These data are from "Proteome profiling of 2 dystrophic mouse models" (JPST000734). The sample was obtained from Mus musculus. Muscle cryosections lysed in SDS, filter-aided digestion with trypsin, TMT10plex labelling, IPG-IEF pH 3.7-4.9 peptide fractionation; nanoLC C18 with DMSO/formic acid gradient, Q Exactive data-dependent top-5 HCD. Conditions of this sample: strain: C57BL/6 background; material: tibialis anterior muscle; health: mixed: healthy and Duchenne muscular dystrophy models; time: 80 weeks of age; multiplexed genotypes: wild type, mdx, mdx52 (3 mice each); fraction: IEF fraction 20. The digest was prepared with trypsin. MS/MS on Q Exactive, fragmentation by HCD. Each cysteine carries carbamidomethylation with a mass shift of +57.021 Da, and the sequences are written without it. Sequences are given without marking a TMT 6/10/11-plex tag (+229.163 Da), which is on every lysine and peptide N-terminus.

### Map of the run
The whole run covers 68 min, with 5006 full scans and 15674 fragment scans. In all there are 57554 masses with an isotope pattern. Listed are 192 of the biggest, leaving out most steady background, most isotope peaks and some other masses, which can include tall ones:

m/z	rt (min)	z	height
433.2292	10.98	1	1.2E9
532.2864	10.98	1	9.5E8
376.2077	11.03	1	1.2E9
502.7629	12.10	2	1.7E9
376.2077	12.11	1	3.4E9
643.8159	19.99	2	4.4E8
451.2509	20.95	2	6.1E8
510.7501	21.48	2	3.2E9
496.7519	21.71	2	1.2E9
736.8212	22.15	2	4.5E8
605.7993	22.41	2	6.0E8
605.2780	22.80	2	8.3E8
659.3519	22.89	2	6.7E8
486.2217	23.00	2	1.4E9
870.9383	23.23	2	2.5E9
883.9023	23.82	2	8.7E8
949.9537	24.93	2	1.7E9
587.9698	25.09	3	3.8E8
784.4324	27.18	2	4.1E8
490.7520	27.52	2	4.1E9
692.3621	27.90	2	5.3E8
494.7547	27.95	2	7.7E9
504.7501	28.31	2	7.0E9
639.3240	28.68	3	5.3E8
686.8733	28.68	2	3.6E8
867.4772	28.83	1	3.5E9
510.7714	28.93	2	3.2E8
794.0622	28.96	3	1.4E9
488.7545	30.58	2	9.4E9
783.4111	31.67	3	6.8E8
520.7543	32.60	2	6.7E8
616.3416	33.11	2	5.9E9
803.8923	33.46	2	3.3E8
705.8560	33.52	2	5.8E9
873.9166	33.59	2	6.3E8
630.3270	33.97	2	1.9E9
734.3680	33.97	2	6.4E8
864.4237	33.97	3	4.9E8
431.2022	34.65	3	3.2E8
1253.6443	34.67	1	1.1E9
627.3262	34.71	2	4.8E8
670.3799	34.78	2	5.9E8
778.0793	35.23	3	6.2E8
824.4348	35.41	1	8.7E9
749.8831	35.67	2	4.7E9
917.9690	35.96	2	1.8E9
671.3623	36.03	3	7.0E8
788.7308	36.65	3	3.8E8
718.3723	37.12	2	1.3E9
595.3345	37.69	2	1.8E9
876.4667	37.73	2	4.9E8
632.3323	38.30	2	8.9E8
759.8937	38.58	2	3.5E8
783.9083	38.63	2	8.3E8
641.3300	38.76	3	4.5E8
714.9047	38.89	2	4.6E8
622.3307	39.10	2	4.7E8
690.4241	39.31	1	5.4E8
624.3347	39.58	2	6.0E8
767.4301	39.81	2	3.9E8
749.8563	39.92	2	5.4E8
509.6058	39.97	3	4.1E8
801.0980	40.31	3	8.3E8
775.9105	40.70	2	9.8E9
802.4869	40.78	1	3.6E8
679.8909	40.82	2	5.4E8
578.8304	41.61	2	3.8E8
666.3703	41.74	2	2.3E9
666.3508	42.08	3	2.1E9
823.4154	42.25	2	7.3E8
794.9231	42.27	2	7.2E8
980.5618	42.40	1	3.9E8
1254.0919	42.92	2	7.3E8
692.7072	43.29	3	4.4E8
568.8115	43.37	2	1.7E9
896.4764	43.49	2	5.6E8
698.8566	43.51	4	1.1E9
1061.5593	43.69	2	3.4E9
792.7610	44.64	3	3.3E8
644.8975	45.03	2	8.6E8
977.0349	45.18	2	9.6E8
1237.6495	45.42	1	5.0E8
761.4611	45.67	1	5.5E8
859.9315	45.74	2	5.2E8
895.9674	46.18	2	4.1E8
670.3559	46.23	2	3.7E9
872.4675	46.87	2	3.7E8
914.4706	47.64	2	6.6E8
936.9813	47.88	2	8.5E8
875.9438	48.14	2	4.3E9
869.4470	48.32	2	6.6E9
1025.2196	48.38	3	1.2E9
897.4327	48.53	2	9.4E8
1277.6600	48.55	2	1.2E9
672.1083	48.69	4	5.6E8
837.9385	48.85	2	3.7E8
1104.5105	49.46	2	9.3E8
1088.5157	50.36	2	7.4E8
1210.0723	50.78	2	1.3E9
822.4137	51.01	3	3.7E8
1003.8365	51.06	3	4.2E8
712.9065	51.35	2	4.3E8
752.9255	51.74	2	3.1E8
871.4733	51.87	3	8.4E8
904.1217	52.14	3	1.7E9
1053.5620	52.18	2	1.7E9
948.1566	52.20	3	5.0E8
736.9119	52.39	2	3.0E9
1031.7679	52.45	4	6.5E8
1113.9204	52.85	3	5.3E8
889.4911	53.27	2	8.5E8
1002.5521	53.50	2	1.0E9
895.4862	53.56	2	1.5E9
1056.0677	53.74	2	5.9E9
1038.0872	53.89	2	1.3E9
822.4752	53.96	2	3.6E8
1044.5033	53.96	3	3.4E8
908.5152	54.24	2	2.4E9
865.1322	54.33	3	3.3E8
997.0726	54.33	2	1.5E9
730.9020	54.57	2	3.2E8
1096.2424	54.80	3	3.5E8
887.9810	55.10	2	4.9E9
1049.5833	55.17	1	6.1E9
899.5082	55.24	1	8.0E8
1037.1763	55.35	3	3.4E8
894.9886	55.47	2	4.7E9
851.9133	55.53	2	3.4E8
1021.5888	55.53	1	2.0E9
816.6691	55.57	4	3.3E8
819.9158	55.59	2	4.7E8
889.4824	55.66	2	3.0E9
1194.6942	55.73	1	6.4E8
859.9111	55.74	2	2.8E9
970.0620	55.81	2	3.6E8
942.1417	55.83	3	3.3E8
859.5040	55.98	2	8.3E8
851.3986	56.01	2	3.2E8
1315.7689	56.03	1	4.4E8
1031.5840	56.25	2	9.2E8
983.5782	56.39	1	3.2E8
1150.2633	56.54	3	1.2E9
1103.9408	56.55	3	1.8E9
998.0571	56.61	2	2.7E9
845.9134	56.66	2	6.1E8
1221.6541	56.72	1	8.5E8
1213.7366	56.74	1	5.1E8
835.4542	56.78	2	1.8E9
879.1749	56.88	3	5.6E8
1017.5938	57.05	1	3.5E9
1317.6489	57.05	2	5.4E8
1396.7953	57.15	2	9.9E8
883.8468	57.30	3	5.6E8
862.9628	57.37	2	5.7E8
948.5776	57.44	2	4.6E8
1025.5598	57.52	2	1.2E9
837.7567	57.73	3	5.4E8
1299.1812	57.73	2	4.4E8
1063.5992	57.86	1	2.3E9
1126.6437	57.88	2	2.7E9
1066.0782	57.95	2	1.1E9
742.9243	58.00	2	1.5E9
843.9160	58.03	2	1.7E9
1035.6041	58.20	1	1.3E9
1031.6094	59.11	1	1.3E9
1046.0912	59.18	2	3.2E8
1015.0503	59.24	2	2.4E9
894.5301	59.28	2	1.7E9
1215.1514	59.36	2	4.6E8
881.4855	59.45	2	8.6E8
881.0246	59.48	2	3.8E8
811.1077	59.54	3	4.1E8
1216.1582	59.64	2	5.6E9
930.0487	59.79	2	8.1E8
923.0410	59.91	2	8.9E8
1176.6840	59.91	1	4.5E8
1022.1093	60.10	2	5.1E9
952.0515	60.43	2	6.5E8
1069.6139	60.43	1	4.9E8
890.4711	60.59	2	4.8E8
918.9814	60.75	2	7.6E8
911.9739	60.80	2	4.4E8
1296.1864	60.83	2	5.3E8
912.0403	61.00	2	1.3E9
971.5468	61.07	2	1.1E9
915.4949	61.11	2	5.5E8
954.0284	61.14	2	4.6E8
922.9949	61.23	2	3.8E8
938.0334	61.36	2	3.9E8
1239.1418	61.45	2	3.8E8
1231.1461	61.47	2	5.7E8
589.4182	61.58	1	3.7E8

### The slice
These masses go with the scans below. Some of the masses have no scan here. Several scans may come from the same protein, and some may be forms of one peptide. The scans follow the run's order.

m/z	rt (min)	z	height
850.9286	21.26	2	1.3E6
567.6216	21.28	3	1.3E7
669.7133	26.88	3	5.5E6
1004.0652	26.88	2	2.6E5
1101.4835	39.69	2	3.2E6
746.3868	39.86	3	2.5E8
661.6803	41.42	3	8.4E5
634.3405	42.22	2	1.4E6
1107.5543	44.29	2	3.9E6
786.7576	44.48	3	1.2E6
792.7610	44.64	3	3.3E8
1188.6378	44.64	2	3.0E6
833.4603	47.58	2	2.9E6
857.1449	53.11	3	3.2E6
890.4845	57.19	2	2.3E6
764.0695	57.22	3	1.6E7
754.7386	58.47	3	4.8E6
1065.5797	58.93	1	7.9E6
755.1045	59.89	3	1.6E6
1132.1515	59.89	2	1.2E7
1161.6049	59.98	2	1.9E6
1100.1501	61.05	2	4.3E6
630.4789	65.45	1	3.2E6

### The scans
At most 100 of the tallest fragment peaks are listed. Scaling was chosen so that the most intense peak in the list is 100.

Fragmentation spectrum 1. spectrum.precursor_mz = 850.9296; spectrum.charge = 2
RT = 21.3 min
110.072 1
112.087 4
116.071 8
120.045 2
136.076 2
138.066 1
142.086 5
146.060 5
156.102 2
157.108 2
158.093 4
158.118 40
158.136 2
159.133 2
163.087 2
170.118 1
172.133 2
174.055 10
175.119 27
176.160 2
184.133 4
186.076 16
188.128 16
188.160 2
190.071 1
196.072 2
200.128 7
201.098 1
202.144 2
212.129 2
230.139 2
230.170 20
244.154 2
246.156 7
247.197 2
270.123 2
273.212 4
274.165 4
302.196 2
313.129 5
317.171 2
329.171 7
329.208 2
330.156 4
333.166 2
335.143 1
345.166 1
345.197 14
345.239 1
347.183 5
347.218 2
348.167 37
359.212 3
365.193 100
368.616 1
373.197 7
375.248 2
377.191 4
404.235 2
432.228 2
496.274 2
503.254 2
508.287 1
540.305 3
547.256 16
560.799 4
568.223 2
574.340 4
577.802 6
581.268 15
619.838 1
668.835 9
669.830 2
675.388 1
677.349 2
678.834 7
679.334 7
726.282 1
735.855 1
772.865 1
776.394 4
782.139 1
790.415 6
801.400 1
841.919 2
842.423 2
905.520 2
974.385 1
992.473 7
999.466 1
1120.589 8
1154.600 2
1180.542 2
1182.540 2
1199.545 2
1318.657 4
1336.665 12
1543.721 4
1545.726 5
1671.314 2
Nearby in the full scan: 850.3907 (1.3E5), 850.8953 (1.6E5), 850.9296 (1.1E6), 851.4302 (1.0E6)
Ion assignments: y1 +R (175.119), y2 +W[+3.9949] (365.193), y4 +TD (581.268), y7 +KTD (1154.600), y7^2+ (577.802), y9^2+ +SD (678.834), b1 +D (345.197), b2 +S (432.228), b3 +D (547.256), b6 +KTD (1120.589), b6^2+ (560.799), b8 +TD (1336.665), b8^2+ (668.835), y1-H2O (157.108), y1-NH3 (158.093), y2-H2O (347.183), y2-NH3 (348.167), y9-H2O^2+ (669.830), b8-H2O (1318.657), a2 (404.235), p-H2O^2+ (841.919), p-NH3^2+ (842.423), DKT internal (574.340), KTDT internal (675.388), imm. R-NH3 (112.087), tag ion (230.170), y9^2+ iso1 (679.334)
Proposed peptide: DSDKTDTDW[+3.9949]R (strong, 90%)

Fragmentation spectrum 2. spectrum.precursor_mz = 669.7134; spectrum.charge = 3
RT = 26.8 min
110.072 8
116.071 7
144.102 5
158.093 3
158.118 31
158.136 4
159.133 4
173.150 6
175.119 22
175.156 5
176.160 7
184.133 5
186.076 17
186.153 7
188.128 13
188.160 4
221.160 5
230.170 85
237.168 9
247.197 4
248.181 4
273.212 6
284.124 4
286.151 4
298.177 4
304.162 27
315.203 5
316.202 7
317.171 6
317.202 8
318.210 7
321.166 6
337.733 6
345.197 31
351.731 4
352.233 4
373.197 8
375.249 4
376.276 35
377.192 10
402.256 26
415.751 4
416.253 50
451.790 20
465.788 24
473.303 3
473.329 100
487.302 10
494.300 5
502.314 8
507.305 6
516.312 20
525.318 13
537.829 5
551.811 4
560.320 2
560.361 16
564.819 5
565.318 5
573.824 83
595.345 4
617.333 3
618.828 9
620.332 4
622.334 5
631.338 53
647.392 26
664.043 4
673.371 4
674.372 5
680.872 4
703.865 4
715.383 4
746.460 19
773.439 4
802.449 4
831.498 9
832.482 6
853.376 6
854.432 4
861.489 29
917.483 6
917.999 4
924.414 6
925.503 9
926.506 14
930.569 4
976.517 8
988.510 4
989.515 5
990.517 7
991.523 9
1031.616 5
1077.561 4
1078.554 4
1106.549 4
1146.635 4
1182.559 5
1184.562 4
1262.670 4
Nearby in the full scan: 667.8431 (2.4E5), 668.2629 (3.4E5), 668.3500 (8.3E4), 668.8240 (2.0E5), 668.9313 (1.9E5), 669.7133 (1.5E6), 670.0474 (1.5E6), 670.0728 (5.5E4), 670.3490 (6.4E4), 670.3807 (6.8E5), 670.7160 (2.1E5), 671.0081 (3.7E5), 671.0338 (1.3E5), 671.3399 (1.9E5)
Ion assignments: y1 +K (376.276), y2 +P (473.329), y2^2+ (237.168), y3 +S (560.361), y4 +S (647.392), y5 +V (746.460), y6 +D (861.489), y7 +D (976.517), y8 +T (1077.561), b1 +D (345.197), b2^2+ +K (351.731), b3 +E (831.498), b3^2+ (416.253), b4 +V (930.569), b4^2+ (465.788), b5 +T (1031.616), b5^2+ (516.312), b6 +D (1146.635), b6^2+ (573.824), b7^2+ +D (631.338), b8^2+ +V (680.872), b5-H2O^2+ (507.305), b6-H2O^2+ (564.819), b7-H2O^2+ (622.334), b9-H2O^2+ (715.383), a1 (317.202), p-NH3^3+ (664.043), tag ion (230.170), b6-H2O^2+ iso1 (565.318)
Proposed peptide: DKEVTDDVSSPK (very strong, 99%)

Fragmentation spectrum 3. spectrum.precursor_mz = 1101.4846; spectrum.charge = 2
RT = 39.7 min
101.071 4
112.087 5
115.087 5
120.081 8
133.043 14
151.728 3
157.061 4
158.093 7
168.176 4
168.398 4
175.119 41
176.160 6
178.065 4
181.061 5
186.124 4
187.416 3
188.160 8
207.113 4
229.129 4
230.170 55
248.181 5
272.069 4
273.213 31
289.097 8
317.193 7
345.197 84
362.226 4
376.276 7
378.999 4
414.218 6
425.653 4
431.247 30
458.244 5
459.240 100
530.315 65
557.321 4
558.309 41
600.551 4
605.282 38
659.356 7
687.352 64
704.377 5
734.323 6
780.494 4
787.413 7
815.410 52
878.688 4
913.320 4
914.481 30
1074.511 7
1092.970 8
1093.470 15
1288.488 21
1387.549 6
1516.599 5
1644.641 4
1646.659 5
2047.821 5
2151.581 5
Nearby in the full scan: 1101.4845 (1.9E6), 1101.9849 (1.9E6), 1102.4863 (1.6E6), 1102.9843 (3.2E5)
Ion assignments: y1 +R (175.119), y3 +AA (317.193), y5 +CQ (605.282), y6 +E (734.323), y10 (1288.488), y11 +V (1387.549), b1 +N[+0.9840] (345.197), b2 +N (459.240), b3 +V (558.309), b4 +E (687.352), b5 +Q (815.410), b6 +V (914.481), b7 +C (1074.511), y1-NH3 (158.093), y2-NH3 (229.129), a2 (431.247), a3 (530.315), a4 (659.356), a5 (787.413), p-NH3^2+ (1092.970), CQ internal (289.097), imm. Q (101.071), imm. R-NH3 (112.087), imm. F (120.081), imm. C(cam) (133.043), tag ion (230.170), p-NH3^2+ iso1 (1093.470)
Proposed peptide: N[+0.9840]NVEQVCCSFECQAAR (very strong, 98%)

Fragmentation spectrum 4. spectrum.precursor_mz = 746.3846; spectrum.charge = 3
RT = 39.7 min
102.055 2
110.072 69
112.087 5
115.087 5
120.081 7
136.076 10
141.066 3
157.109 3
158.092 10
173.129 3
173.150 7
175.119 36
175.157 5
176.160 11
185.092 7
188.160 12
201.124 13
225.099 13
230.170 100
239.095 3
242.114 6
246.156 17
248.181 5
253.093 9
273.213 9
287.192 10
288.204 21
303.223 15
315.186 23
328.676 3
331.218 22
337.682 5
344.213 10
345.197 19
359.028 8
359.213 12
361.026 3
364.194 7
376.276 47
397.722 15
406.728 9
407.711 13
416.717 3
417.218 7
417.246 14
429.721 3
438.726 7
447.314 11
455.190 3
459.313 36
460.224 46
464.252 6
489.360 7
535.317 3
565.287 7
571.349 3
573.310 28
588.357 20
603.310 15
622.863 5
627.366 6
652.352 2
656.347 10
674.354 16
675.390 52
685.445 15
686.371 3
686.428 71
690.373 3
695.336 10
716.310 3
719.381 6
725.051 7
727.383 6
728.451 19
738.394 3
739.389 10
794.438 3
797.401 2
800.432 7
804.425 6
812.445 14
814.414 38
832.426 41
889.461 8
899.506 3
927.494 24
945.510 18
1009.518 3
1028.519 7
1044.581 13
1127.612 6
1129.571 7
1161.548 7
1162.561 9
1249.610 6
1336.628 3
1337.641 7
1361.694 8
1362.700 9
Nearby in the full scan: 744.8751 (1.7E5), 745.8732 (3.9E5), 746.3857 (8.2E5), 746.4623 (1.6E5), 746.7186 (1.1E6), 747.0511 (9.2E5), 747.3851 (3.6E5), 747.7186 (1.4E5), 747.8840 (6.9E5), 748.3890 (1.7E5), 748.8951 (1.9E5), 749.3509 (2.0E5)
Ion assignments: y1 +K (376.276), y3 +EM[+15.9949] (652.352), y4 +S (739.389), y5^2+ +H (438.726), y14^2+ (889.461), b1 +D (345.197), b2 +D (460.224), b3 +I (573.310), b4 +T (674.354), b6 +AS (832.426), b7 +L (945.510), b8 +V (1044.581), b11 +TTD (1361.694), y2-CH4SO (459.313), y3-CH4SO (588.357), y4-CH4SO (675.390), y5-CH4SO (812.445), y5-CH4SO^2+ (406.728), y5-H2O^2+ (429.721), y7-CH4SO (1028.519), y8-CH4SO (1129.571), b4-H2O (656.347), b5-H2O (727.383), b6-H2O (814.414), b7-H2O (927.494), b9-H2O (1127.612), a6 (804.425), p-CH4SO^3+ (725.051), TTDH internal (455.190), imm. E (102.055), imm. H (110.072), tag ion (230.170), b11 iso1 (1362.700)
Proposed peptide: DDITASLVTTDHSEM[+15.9949]K (very strong, 99%)

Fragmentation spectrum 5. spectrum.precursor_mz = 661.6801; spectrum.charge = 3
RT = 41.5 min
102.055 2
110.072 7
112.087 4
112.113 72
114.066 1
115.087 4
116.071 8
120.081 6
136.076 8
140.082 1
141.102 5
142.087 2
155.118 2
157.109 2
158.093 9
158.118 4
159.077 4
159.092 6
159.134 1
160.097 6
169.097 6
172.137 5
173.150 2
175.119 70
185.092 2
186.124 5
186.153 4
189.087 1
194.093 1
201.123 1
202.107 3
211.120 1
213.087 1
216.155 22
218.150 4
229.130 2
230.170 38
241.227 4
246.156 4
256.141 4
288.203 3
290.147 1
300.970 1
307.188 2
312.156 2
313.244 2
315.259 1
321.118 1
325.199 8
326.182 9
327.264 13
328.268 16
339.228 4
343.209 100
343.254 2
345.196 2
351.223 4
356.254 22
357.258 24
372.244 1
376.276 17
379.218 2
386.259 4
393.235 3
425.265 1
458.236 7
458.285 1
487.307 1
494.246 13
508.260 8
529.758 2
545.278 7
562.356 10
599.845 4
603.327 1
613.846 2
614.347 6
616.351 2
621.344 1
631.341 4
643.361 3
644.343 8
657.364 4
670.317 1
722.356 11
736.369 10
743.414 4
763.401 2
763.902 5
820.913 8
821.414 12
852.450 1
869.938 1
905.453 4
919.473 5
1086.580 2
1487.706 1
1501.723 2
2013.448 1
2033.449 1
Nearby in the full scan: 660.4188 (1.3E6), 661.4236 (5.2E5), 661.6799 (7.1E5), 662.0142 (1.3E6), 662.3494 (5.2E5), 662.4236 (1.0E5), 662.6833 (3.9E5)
Ion assignments: y1 +R (175.119), y2 +A (246.156), y3 +P (343.209), y4 +D (458.236), y6 +PD (670.317), y9^2+ +FKS (631.341), b1 +Y (393.235), b2 +D (508.260), b4 +VD (722.356), b6^2+ +FK (613.846), b7^2+ +S (657.364), b9^2+ +PD (763.401), b10^2+ +D (820.913), y1-H2O (157.109), y1-NH3 (158.093), y2-NH3 (229.130), y3-H2O (325.199), y3-NH3 (326.182), imm. R-NH3 (112.087), imm. F (120.081), imm. Y (136.076), tag ion (230.170), b10^2+ iso1 (821.414)
Proposed peptide: YDVDFKSPDDPAR (moderate, 75%) or another sequence or form (very weak, 25%)

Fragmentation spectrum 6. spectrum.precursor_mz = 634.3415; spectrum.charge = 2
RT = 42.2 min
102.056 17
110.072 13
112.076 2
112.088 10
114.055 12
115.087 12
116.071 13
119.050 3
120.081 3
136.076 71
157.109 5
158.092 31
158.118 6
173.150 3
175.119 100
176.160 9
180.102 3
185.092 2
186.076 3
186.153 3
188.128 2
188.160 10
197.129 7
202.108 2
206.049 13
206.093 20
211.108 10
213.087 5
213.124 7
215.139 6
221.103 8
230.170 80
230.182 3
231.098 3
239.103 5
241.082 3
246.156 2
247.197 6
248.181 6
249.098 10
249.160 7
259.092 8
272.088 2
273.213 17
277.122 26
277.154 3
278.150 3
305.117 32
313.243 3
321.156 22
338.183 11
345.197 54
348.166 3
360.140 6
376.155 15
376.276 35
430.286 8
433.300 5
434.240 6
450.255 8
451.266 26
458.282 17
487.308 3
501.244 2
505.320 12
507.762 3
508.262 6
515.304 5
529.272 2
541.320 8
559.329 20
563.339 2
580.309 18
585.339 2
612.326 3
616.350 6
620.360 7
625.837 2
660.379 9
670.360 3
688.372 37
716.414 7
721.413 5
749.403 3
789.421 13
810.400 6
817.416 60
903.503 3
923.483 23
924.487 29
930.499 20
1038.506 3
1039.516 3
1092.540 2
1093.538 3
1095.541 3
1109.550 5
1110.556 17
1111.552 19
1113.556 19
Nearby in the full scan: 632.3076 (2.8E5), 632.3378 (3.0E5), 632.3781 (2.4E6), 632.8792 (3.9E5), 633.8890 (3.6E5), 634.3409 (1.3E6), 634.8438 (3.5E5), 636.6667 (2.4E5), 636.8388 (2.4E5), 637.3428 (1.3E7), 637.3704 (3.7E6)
Ion assignments: y1 +R (175.119), y2 +Y (338.183), y3 +L (451.266), y4 +E (580.309), y6 +TE (810.400), y7 +L (923.483), b1 +D (345.197), b2 +L (458.282), b3 +T (559.329), b4 +E (688.372), b5 +E (817.416), b6 +L (930.499), y1-H2O (157.109), y1-NH3 (158.092), y2-NH3 (321.156), y3-NH3 (434.240), b3-H2O (541.320), b4-H2O (670.360), a2 (430.286), a4 (660.379), a5 (789.421), LT-H2O internal (197.129), TE-H2O internal (213.087), LT internal (215.139), TE internal (231.098), EE-H2O internal (241.082), LY-CO internal (249.160), EE internal (259.092), LY internal (277.154), TEE internal (360.140), imm. E (102.056), imm. R-NH3 (112.088), imm. Y (136.076), tag ion (230.170)
Proposed peptide: DLTEELYR (very strong, 99%)

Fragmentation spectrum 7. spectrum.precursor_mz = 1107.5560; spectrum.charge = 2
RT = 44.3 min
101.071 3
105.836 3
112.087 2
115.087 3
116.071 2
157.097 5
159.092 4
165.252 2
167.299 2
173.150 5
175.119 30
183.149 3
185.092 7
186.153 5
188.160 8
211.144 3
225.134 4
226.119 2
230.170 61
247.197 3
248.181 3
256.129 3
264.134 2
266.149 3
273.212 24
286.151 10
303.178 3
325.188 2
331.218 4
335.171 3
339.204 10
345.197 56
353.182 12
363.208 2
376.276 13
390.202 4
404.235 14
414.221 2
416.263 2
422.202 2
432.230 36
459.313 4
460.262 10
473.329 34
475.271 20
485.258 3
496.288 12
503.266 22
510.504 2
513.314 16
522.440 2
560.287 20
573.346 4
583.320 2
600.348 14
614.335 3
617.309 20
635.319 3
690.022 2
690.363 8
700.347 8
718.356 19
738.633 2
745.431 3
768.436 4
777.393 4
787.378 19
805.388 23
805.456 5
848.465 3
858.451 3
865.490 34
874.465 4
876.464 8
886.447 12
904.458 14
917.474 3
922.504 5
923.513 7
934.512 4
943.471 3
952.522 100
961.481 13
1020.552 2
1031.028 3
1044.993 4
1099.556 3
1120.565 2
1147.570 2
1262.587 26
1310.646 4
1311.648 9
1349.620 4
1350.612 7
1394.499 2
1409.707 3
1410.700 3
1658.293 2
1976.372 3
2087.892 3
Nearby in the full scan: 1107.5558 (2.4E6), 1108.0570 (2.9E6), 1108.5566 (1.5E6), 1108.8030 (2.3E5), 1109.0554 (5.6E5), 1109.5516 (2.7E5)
Ion assignments: y1 +R (175.119), y2 +Q (303.178), y3 +L (416.263), y4 +P (513.314), y5 +S (600.348), y7 +PA (768.436), y8 +P (865.490), y9 +S (952.522), y12 +GWD (1310.646), y13 +V (1409.707), b1 +N[+0.9840] (345.197), b2 +S (432.230), b3 +A (503.266), b4 +G (560.287), b5 +G (617.309), b6 +T (718.356), b7 +S (805.388), b8 +V (904.458), b9 +G (961.481), b10 +W (1147.570), b11 +D (1262.587), b12 +S (1349.620), y2-NH3 (286.151), y4-NH3 (496.288), y5-NH3 (583.320), y8-NH3 (848.465), y9-H2O (934.512), b2-H2O (414.221), b3-H2O (485.258), b6-H2O (700.347), b7-H2O (787.378), b8-H2O (886.447), b9-H2O (943.471), a2 (404.235), a3 (475.271), a6 (690.363), a7 (777.393), a8 (876.464), VG internal (157.097), PL-CO internal (183.149), SP internal (185.092), PL internal (211.144), PAS internal (256.129), PPA internal (266.149), PLQ internal (339.204), SPPA internal (353.182), imm. Q (101.071), imm. R-NH3 (112.087), imm. W (159.092), tag ion (230.170), b12 iso1 (1350.612), y13 iso1 (1410.700)
Proposed peptide: N[+0.9840]SAGGTSVGWDSPPASPLQR (very strong, 99%)

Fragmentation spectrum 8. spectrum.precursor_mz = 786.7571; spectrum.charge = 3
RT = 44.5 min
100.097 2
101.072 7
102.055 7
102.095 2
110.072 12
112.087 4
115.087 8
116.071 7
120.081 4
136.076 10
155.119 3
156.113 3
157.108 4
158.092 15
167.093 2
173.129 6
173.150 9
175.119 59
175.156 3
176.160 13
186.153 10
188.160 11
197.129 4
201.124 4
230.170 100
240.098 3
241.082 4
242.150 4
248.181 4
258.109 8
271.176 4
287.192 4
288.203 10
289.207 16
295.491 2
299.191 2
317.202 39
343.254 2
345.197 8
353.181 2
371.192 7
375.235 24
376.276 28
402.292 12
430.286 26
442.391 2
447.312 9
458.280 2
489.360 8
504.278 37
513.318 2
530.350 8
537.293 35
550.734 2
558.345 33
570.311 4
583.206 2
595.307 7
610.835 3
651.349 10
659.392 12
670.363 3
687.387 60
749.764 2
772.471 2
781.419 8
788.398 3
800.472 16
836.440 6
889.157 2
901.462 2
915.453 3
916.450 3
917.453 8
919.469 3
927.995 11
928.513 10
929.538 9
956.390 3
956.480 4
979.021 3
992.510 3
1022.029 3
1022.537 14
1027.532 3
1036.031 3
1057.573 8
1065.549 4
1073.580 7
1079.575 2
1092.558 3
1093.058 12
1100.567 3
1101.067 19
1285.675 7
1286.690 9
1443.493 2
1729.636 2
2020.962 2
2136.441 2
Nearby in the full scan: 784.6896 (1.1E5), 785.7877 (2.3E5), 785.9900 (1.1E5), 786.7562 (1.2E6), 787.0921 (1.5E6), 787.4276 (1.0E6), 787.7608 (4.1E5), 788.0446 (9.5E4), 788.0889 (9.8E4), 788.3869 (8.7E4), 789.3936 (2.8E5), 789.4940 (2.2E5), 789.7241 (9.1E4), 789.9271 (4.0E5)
Ion assignments: y1 +R (175.119), y2 +L (288.203), y3 +S (375.235), y4 +E (504.278), y7 +KD[-18.0106]D (1073.580), y7^2+ (537.293), y9^2+ +LD (651.349), y12^2+ +IQE (836.440), b1 +S (317.202), b2 +I (430.286), b3 +Q (558.345), b4 +E (687.387), b5 +I (800.472), b7 +QE (1057.573), b9 +LD (1285.675), b12^2+ +KD[-18.0106]D (927.995), b13^2+ +E (992.510), b14^2+ +S (1036.031), y1-H2O (157.108), y1-NH3 (158.092), y2-NH3 (271.176), y14-NH3^2+ (956.480), b4-NH3 (670.363), a1 (289.207), a2 (402.292), a3 (530.350), a4 (659.392), SL-CO internal (173.129), SL internal (201.124), QE-H2O internal (240.098), IQ internal (242.150), QE internal (258.109), IQE-H2O internal (353.181), IQE internal (371.192), DKD[-18.0106] internal (570.311), imm. Q (101.072), imm. E (102.055), imm. R-NH3 (112.087), tag ion (230.170)
Proposed peptide: SIQEIQELDKD[-18.0106]DESLR (weak, 45%) or SIQEIQELDKDD[-18.0106]ESLR (weak, 45%)
The doubt is over which residue is modified.

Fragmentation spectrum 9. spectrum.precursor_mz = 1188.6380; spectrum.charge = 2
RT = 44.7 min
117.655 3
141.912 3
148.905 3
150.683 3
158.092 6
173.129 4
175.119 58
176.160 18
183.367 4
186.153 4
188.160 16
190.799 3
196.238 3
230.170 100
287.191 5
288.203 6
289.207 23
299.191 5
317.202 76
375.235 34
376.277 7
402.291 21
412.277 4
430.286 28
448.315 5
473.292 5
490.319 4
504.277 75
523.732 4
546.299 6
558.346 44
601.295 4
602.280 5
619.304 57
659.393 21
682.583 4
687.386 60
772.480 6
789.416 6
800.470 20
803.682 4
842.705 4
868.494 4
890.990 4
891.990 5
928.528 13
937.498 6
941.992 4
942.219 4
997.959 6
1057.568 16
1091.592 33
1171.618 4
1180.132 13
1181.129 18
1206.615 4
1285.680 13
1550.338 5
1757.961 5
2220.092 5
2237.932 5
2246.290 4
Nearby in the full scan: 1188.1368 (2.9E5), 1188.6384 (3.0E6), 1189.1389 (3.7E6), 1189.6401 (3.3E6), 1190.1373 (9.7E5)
Ion assignments: y1 +R (175.119), y2 +L (288.203), y3 +S (375.235), y4 +E (504.277), y5 +D (619.304), y7 +KD (1091.592), y8 +D (1206.615), b1 +S (317.202), b2 +I (430.286), b3 +Q (558.346), b4 +E (687.386), b5 +I (800.470), b6 +Q (928.528), b7 +E (1057.568), b9 +LD (1285.680), b11 +KD (1757.961), y1-NH3 (158.092), y5-H2O (601.295), y5-NH3 (602.280), b2-H2O (412.277), a1 (289.207), a2 (402.291), a4 (659.393), a5 (772.480), p-NH3^2+ (1180.132), DK internal (473.292), tag ion (230.170)
Proposed peptide: SIQEIQELDKDDESLR (very strong, 99%)

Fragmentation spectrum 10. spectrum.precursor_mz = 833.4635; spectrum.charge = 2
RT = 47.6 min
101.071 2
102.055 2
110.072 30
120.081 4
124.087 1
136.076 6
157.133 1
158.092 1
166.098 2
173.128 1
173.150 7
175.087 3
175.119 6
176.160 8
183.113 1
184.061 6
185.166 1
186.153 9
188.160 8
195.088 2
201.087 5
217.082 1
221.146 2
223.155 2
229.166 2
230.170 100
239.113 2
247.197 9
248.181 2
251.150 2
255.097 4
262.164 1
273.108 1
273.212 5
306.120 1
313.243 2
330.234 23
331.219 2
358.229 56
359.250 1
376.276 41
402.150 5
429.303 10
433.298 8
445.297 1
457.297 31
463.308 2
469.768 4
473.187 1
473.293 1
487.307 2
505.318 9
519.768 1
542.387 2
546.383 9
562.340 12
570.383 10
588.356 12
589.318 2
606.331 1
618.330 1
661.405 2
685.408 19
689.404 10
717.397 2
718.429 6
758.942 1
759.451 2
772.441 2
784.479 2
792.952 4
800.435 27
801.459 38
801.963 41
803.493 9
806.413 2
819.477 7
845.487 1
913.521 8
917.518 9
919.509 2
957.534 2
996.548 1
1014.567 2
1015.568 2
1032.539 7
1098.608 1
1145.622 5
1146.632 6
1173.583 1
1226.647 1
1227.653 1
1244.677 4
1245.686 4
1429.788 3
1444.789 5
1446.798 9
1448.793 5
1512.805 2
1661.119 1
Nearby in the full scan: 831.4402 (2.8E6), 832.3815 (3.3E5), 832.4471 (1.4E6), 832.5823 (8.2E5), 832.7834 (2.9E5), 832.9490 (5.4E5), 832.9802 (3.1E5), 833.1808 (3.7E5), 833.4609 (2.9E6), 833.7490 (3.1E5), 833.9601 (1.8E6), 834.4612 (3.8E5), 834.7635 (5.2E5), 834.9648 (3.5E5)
Ion assignments: y1 +K (376.276), y2 +E (505.318), b1 +Q (358.229), b2 +V (457.297), b3 +L (570.383), b4 +D (685.408), b5 +N[+0.9840] (800.435), b6 +L (913.521), b7 +T (1014.567), y1-NH3 (359.250), y2-H2O (487.307), y3-CH4SO (588.356), y4-CH4SO (689.404), y6-CH4SO (917.518), y7-CH4SO (1032.539), y8-CH4SO (1145.622), b7-H2O (996.548), b9-CH4SO (1226.647), a1 (330.234), a2 (429.303), a3 (542.387), a5 (772.441), p-CH4SO^2+ (801.459), imm. Q (101.071), imm. E (102.055), tag ion (230.170), p-CH4SO^2+ iso1 (801.963), b7 iso1 (1015.568), y8-CH4SO iso1 (1146.632), b9-CH4SO iso1 (1227.653)
Proposed peptide: QVLDN[+0.9840]LTM[+15.9949]EK (very strong, 99%)

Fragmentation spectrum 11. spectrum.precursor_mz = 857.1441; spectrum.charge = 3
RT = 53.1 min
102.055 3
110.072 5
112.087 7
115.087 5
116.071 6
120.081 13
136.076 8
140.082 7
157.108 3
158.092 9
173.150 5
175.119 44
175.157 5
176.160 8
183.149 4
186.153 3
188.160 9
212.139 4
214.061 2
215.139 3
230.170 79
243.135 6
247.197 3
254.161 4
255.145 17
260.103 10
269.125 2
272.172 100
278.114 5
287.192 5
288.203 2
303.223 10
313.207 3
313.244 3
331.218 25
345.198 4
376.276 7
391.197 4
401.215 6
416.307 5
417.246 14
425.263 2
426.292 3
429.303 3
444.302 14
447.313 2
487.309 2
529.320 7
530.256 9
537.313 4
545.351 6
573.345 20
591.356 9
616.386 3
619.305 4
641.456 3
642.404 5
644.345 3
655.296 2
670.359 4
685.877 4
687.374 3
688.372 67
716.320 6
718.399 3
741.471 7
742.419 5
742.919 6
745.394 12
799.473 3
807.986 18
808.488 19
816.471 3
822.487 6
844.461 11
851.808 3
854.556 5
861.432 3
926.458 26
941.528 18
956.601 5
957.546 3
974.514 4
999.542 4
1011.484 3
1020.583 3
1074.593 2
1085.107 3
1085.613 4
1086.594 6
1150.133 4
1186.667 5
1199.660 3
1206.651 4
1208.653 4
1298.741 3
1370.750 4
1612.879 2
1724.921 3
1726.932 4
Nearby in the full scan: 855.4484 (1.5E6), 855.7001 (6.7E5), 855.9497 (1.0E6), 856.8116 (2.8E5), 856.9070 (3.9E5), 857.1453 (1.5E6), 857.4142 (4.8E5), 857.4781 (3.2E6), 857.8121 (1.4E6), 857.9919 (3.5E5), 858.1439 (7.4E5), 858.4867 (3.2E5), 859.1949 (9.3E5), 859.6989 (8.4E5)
Ion assignments: y1 +R (175.119), y2 +P (272.172), y3 +E (401.215), y4 +E (530.256), y6 +GE (716.320), y8 +PL (926.458), y10 +SK (1370.750), y10^2+ (685.877), y11^2+ +L (742.419), y12 +E (1612.879), y15^2+ +GVL (941.528), b1 +T (331.218), b2 +L (444.302), b3 +E (573.345), b4 +N[+0.9840] (688.372), b5 +G (745.394), b6 +V (844.461), b7 +L (957.546), b8 +E (1086.594), b11^2+ +LSK (822.487), b15^2+ (1020.583), b16^2+ +E (1085.107), y1-H2O (157.108), y1-NH3 (158.092), y2-H2O (254.161), y2-NH3 (255.145), b2-H2O (426.292), b4-H2O (670.359), a1 (303.223), a2 (416.307), a3 (545.351), a6 (816.471), LE-CO internal (215.139), LE internal (243.135), PLGEEE internal (655.296), imm. E (102.055), imm. R-NH3 (112.087), tag ion (230.170), y11^2+ iso1 (742.919), b16^2+ iso1 (1085.613)
Proposed peptide: TLEN[+0.9840]GVLELSKPLGEEEPR (very strong, 99%)

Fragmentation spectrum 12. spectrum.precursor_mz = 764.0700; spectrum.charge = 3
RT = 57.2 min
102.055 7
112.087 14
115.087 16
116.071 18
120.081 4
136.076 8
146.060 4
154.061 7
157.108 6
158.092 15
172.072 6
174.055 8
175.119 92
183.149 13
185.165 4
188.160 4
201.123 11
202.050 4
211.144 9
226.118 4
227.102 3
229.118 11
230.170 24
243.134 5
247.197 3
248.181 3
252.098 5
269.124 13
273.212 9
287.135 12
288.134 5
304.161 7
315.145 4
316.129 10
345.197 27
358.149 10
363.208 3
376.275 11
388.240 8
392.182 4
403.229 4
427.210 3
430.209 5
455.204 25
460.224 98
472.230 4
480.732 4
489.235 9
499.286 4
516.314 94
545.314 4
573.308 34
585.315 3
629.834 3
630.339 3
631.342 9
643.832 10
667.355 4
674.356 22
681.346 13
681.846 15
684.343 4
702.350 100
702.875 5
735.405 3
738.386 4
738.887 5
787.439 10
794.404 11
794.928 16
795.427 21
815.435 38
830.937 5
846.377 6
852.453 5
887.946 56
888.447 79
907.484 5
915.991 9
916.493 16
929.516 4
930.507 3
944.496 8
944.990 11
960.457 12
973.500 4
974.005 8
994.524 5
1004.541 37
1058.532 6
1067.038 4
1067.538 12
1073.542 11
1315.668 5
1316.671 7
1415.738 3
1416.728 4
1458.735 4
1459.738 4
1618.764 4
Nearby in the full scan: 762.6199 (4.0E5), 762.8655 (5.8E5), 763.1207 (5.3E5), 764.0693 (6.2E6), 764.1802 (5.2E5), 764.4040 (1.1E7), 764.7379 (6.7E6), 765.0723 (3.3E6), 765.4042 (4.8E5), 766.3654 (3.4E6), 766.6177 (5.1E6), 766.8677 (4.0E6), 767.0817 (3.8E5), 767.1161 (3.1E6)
Ion assignments: y1 +R (175.119), y2 +E (304.161), y3 +V (403.229), y4 +L (516.314), y5 +D (631.342), y6 +Y (794.404), y7 +L (907.484), y8 +P (1004.541), y11^2+ +PW[+31.9898]R (738.386), y12^2+ +L (794.928), y14^2+ +LE (915.991), y15^2+ +D (973.500), b1 +D (345.197), b2 +D (460.224), b3 +L (573.308), b4 +E (702.350), b5 +L (815.435), b8^2+ +PW[+31.9898]R (643.832), b12^2+ (887.946), b13^2+ +L (944.496), y1-H2O (157.108), y1-NH3 (158.092), y2-NH3 (287.135), y4-NH3 (499.286), y10-NH3^2+ (681.346), y11-NH3 (1458.735), b4-H2O (684.343), a3 (545.314), a4 (674.356), a5 (787.439), LP-CO internal (183.149), DL-CO internal (201.123), LP internal (211.144), DL internal (229.118), LE internal (243.134), PW[+31.9898]-CO internal (288.134), PW[+31.9898] internal (316.129), LYD internal (392.182), PW[+31.9898]R internal (472.230), PLYD internal (489.235), LPW[+31.9898]R internal (585.315), imm. E (102.055), imm. R-NH3 (112.087), imm. Y (136.076), tag ion (230.170), y10-NH3^2+ iso1 (681.846), y11^2+ iso1 (738.887), y12^2+ iso1 (795.427), b12^2+ iso1 (888.447), y14^2+ iso1 (916.493), b13^2+ iso1 (944.990), y15^2+ iso1 (974.005), y11-NH3 iso1 (1459.738)
Proposed peptide: DDLELPW[+31.9898]RPLYDLVER (strong, 85%) or another sequence or form (very weak, 15%)

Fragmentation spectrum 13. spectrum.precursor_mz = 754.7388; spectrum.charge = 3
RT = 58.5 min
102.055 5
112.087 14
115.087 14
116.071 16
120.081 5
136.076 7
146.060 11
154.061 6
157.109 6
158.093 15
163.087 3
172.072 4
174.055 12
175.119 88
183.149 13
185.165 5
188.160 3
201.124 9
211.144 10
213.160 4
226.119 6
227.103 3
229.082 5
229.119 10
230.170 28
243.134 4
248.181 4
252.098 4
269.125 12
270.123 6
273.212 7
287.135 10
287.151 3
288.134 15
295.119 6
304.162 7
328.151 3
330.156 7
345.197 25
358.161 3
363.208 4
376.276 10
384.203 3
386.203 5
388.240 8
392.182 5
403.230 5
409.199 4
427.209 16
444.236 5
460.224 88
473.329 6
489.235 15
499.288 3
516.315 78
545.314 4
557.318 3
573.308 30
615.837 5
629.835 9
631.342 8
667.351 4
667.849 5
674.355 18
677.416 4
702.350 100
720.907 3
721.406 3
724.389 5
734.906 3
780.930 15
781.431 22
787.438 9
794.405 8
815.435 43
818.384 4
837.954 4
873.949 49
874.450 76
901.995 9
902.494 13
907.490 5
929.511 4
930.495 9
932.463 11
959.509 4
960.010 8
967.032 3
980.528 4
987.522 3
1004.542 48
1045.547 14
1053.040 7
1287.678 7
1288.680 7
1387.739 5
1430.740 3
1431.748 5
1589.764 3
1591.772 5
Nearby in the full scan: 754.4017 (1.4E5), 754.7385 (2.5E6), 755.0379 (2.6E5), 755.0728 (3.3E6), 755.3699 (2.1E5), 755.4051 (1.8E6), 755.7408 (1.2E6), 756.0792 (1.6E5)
Compared with scan 12, this peptide measures about 27.99 Da lighter. The peaks in common include that scan's y1, y2, y3, y4, y5, y6, y7 and y8. Moved by the same mass, divided by the ion's charge: scan 12's b8^2+ to 629.835, b12^2+ to 873.949, b13^2+ to 930.495, y11^2+ to 724.389, y12^2+ to 780.930.
Ion assignments: y1 +R (175.119), y2 +E (304.162), y3 +V (403.230), y4 +L (516.315), y5 +D (631.342), y6 +Y (794.405), y7 +L (907.490), y8 +P (1004.542), y11^2+ +PW[+3.9949]R (724.389), y12^2+ +L (780.930), y14^2+ +LE (901.995), y15^2+ +D (959.509), b1 +D (345.197), b2 +D (460.224), b3 +L (573.308), b4 +E (702.350), b5 +L (815.435), b8^2+ +PW[+3.9949]R (629.835), b10^2+ +PL (734.906), b12^2+ +YD (873.949), b13^2+ +L (930.495), y1-H2O (157.109), y1-NH3 (158.093), y2-NH3 (287.135), y3-NH3 (386.203), y4-NH3 (499.288), y8-NH3 (987.522), y10-NH3^2+ (667.351), y11-NH3 (1430.740), a3 (545.314), a4 (674.355), a5 (787.438), LP-CO internal (183.149), LV-CO internal (185.165), DL-CO internal (201.124), LP internal (211.144), LV internal (213.160), DL internal (229.119), LE internal (243.134), PW[+3.9949] internal (288.134), DLE internal (358.161), LYD internal (392.182), PW[+3.9949]R internal (444.236), PLYD internal (489.235), LPW[+3.9949]R internal (557.318), imm. E (102.055), imm. R-NH3 (112.087), imm. Y (136.076), tag ion (230.170), y10-NH3^2+ iso1 (667.849), y12^2+ iso1 (781.431), b12^2+ iso1 (874.450), y14^2+ iso1 (902.494), y15^2+ iso1 (960.010), y11-NH3 iso1 (1431.748)
Proposed peptide: DDLELPW[+3.9949]RPLYDLVER (strong, 85%) or another sequence or form (very weak, 15%)

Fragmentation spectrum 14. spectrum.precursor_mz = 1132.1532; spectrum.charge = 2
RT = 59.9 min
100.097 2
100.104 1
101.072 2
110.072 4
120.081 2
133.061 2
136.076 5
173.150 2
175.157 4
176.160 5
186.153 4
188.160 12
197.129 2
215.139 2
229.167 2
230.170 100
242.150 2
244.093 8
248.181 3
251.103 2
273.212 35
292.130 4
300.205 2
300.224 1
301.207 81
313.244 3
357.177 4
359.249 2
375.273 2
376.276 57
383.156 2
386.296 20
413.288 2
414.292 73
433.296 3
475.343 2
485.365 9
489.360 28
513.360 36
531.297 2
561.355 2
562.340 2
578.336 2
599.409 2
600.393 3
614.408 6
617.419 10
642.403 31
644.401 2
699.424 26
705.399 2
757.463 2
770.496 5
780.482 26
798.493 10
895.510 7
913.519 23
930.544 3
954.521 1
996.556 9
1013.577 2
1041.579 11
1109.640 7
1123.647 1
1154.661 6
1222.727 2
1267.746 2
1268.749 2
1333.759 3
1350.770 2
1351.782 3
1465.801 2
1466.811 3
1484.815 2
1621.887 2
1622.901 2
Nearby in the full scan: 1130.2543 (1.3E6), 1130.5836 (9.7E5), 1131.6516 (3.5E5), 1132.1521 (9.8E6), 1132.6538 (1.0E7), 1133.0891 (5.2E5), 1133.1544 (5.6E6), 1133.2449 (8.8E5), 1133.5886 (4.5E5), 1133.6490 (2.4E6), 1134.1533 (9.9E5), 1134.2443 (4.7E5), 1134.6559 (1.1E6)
Ion assignments: y1 +K (376.276), y2 +I (489.360), y3 +Q (617.419), y4 +Y (780.482), y5 +D (895.510), y6 +T (996.556), y7 +L (1109.640), y8 +L (1222.727), y10 +DQ (1465.801), y12 +GV (1621.887), b1 +A (301.207), b2 +L (414.292), b3 +V (513.360), b4 +E (642.403), b5 +G (699.424), b6 +V (798.493), b7 +D (913.519), b8 +Q (1041.579), b9 +L (1154.661), b10 +L (1267.746), y1-NH3 (359.249), y3-H2O (599.409), y3-NH3 (600.393), y9-NH3 (1333.759), a1 (273.212), a2 (386.296), a3 (485.365), a4 (614.408), a6 (770.496), a8 (1013.577), p-NH3^2+ (1123.647), LT-H2O internal (197.129), LT internal (215.139), QL internal (242.150), DQ internal (244.093), YQ internal (292.130), DQL internal (357.177), imm. Q (101.072), imm. Y (136.076), tag ion (230.170), b10 iso1 (1268.749), y10 iso1 (1466.811), y12 iso1 (1622.901)
Proposed peptide: ALVEGVDQLLTDYQIK (very strong, 99%)

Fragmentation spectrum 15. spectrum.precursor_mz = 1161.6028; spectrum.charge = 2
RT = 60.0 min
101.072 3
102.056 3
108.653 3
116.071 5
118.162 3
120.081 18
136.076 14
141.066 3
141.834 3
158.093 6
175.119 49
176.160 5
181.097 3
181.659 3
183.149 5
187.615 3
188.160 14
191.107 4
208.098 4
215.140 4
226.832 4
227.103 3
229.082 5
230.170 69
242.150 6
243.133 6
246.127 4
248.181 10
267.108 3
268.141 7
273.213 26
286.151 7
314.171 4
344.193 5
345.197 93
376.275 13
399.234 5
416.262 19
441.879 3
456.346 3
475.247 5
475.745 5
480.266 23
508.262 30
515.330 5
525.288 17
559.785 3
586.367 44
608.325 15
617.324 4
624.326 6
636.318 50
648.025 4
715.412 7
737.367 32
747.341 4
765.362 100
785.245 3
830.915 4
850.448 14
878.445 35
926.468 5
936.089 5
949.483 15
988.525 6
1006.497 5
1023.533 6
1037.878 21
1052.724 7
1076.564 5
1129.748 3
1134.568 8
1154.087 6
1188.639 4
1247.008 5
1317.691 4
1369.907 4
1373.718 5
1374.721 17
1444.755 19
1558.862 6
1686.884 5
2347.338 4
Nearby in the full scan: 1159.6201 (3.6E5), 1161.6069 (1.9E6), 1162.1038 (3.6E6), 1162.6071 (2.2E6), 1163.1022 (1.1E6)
Ion assignments: y1 +R (175.119), y3 +LQ (416.262), y4 +V (515.330), y5 +A (586.367), y6 +E (715.412), y8 +CL (988.525), y10 +LS (1188.639), y12 +GQ (1373.718), y13 +A (1444.755), y15 +EI (1686.884), b1 +D (345.197), b2 +Y (508.262), b3 +Q (636.318), b4 +E (765.362), b5 +I (878.445), b6 +A (949.483), b7 +G (1006.497), b8 +Q (1134.568), y1-NH3 (158.093), y2-NH3 (286.151), y3-NH3 (399.234), a2 (480.266), a3 (608.325), a4 (737.367), a5 (850.448), EI-CO internal (215.140), QL internal (242.150), EI internal (243.133), EIA internal (314.171), imm. Q (101.072), imm. E (102.056), imm. Y (136.076), tag ion (230.170)
Proposed peptide: DYQEIAGQLSCLEAVLQR (very strong, 99%)

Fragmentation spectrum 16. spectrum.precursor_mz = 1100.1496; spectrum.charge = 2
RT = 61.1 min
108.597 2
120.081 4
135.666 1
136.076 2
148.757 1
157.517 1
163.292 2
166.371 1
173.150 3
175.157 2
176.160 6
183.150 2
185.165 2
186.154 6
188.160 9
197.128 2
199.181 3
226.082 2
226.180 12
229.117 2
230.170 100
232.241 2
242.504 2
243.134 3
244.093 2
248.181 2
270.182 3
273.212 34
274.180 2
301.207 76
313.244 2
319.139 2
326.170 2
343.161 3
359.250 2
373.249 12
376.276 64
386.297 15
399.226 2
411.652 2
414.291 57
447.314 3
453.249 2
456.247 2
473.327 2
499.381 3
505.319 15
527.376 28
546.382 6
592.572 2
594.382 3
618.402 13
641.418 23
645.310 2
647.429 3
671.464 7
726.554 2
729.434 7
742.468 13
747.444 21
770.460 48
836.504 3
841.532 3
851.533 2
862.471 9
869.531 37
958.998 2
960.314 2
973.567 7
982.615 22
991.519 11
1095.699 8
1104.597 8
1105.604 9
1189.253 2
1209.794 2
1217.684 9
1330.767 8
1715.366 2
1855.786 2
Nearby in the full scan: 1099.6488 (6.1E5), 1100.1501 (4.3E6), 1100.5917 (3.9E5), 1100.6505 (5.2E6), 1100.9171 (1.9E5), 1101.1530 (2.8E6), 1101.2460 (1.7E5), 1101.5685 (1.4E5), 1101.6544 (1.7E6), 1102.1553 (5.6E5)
Ion assignments: y1 +K (376.276), y2 +E (505.319), y3 +L (618.402), y4 +E (747.444), y5 +D (862.471), y6 +E (991.519), y7 +L (1104.597), y8 +I (1217.684), y9 +I (1330.767), b1 +A (301.207), b2 +L (414.291), b3 +L (527.376), b4 +N (641.418), b5 +E (770.460), b6 +V (869.531), b7 +I (982.615), b8 +I (1095.699), y1-NH3 (359.250), y4-H2O (729.434), a1 (273.212), a2 (386.297), a3 (499.381), a5 (742.468), a6 (841.532), NE-H2O internal (226.082), EV internal (229.117), LE internal (243.134), NE internal (244.093), NEV internal (343.161), LNEV internal (456.247), tag ion (230.170), y7 iso1 (1105.604)
Proposed peptide: ALLNEVIILEDELEK (very strong, 99%)

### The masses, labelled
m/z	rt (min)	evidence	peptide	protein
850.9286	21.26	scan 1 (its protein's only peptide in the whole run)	DSDKTDTDW[+3.9949]R	Eif4b (rests on one peptide)
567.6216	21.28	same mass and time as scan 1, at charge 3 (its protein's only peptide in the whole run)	DSDKTDTDW[+3.9949]R	Eif4b (rests on one peptide)
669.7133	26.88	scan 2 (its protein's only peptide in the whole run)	DKEVTDDVSSPK	Trdn (rests on one peptide)
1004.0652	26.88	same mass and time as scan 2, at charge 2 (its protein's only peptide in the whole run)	DKEVTDDVSSPK	Trdn (rests on one peptide)
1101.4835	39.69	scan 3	N[+0.9840]NVEQVCCSFECQAAR	Col6a1
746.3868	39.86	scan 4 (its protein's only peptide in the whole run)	DDITASLVTTDHSEM[+15.9949]K	Ptpn23 (rests on one peptide)
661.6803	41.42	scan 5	YDVDFKSPDDPAR (uncertain)	-
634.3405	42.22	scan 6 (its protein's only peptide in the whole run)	DLTEELYR	Rnf213 (rests on one peptide)
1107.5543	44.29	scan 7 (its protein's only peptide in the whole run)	N[+0.9840]SAGGTSVGWDSPPASPLQR	Snta1 (rests on one peptide)
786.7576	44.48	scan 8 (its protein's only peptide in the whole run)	SIQEIQELDKD[-18.0106]DESLR (site uncertain)	Arhgdia (rests on one peptide)
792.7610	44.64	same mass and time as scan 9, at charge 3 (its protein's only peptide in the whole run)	SIQEIQELDKDDESLR	Arhgdia (rests on one peptide)
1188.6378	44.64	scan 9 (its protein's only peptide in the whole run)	SIQEIQELDKDDESLR	Arhgdia (rests on one peptide)
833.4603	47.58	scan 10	QVLDN[+0.9840]LTM[+15.9949]EK	KRT9 of Homo sapiens (or a close relative), a contaminant
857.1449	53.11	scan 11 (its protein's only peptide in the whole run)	TLEN[+0.9840]GVLELSKPLGEEEPR	Nes (rests on one peptide)
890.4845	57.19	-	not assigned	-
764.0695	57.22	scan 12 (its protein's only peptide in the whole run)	DDLELPW[+31.9898]RPLYDLVER	Psme4 (rests on one peptide)
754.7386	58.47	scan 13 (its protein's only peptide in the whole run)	DDLELPW[+3.9949]RPLYDLVER	Psme4 (rests on one peptide)
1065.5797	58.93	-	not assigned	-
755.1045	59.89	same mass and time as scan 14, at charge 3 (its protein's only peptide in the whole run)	ALVEGVDQLLTDYQIK	C5 (rests on one peptide)
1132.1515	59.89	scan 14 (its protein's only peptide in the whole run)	ALVEGVDQLLTDYQIK	C5 (rests on one peptide)
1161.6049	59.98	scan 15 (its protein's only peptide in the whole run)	DYQEIAGQLSCLEAVLQR	Pml (rests on one peptide)
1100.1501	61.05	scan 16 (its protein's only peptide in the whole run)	ALLNEVIILEDELEK	Vezt (rests on one peptide)
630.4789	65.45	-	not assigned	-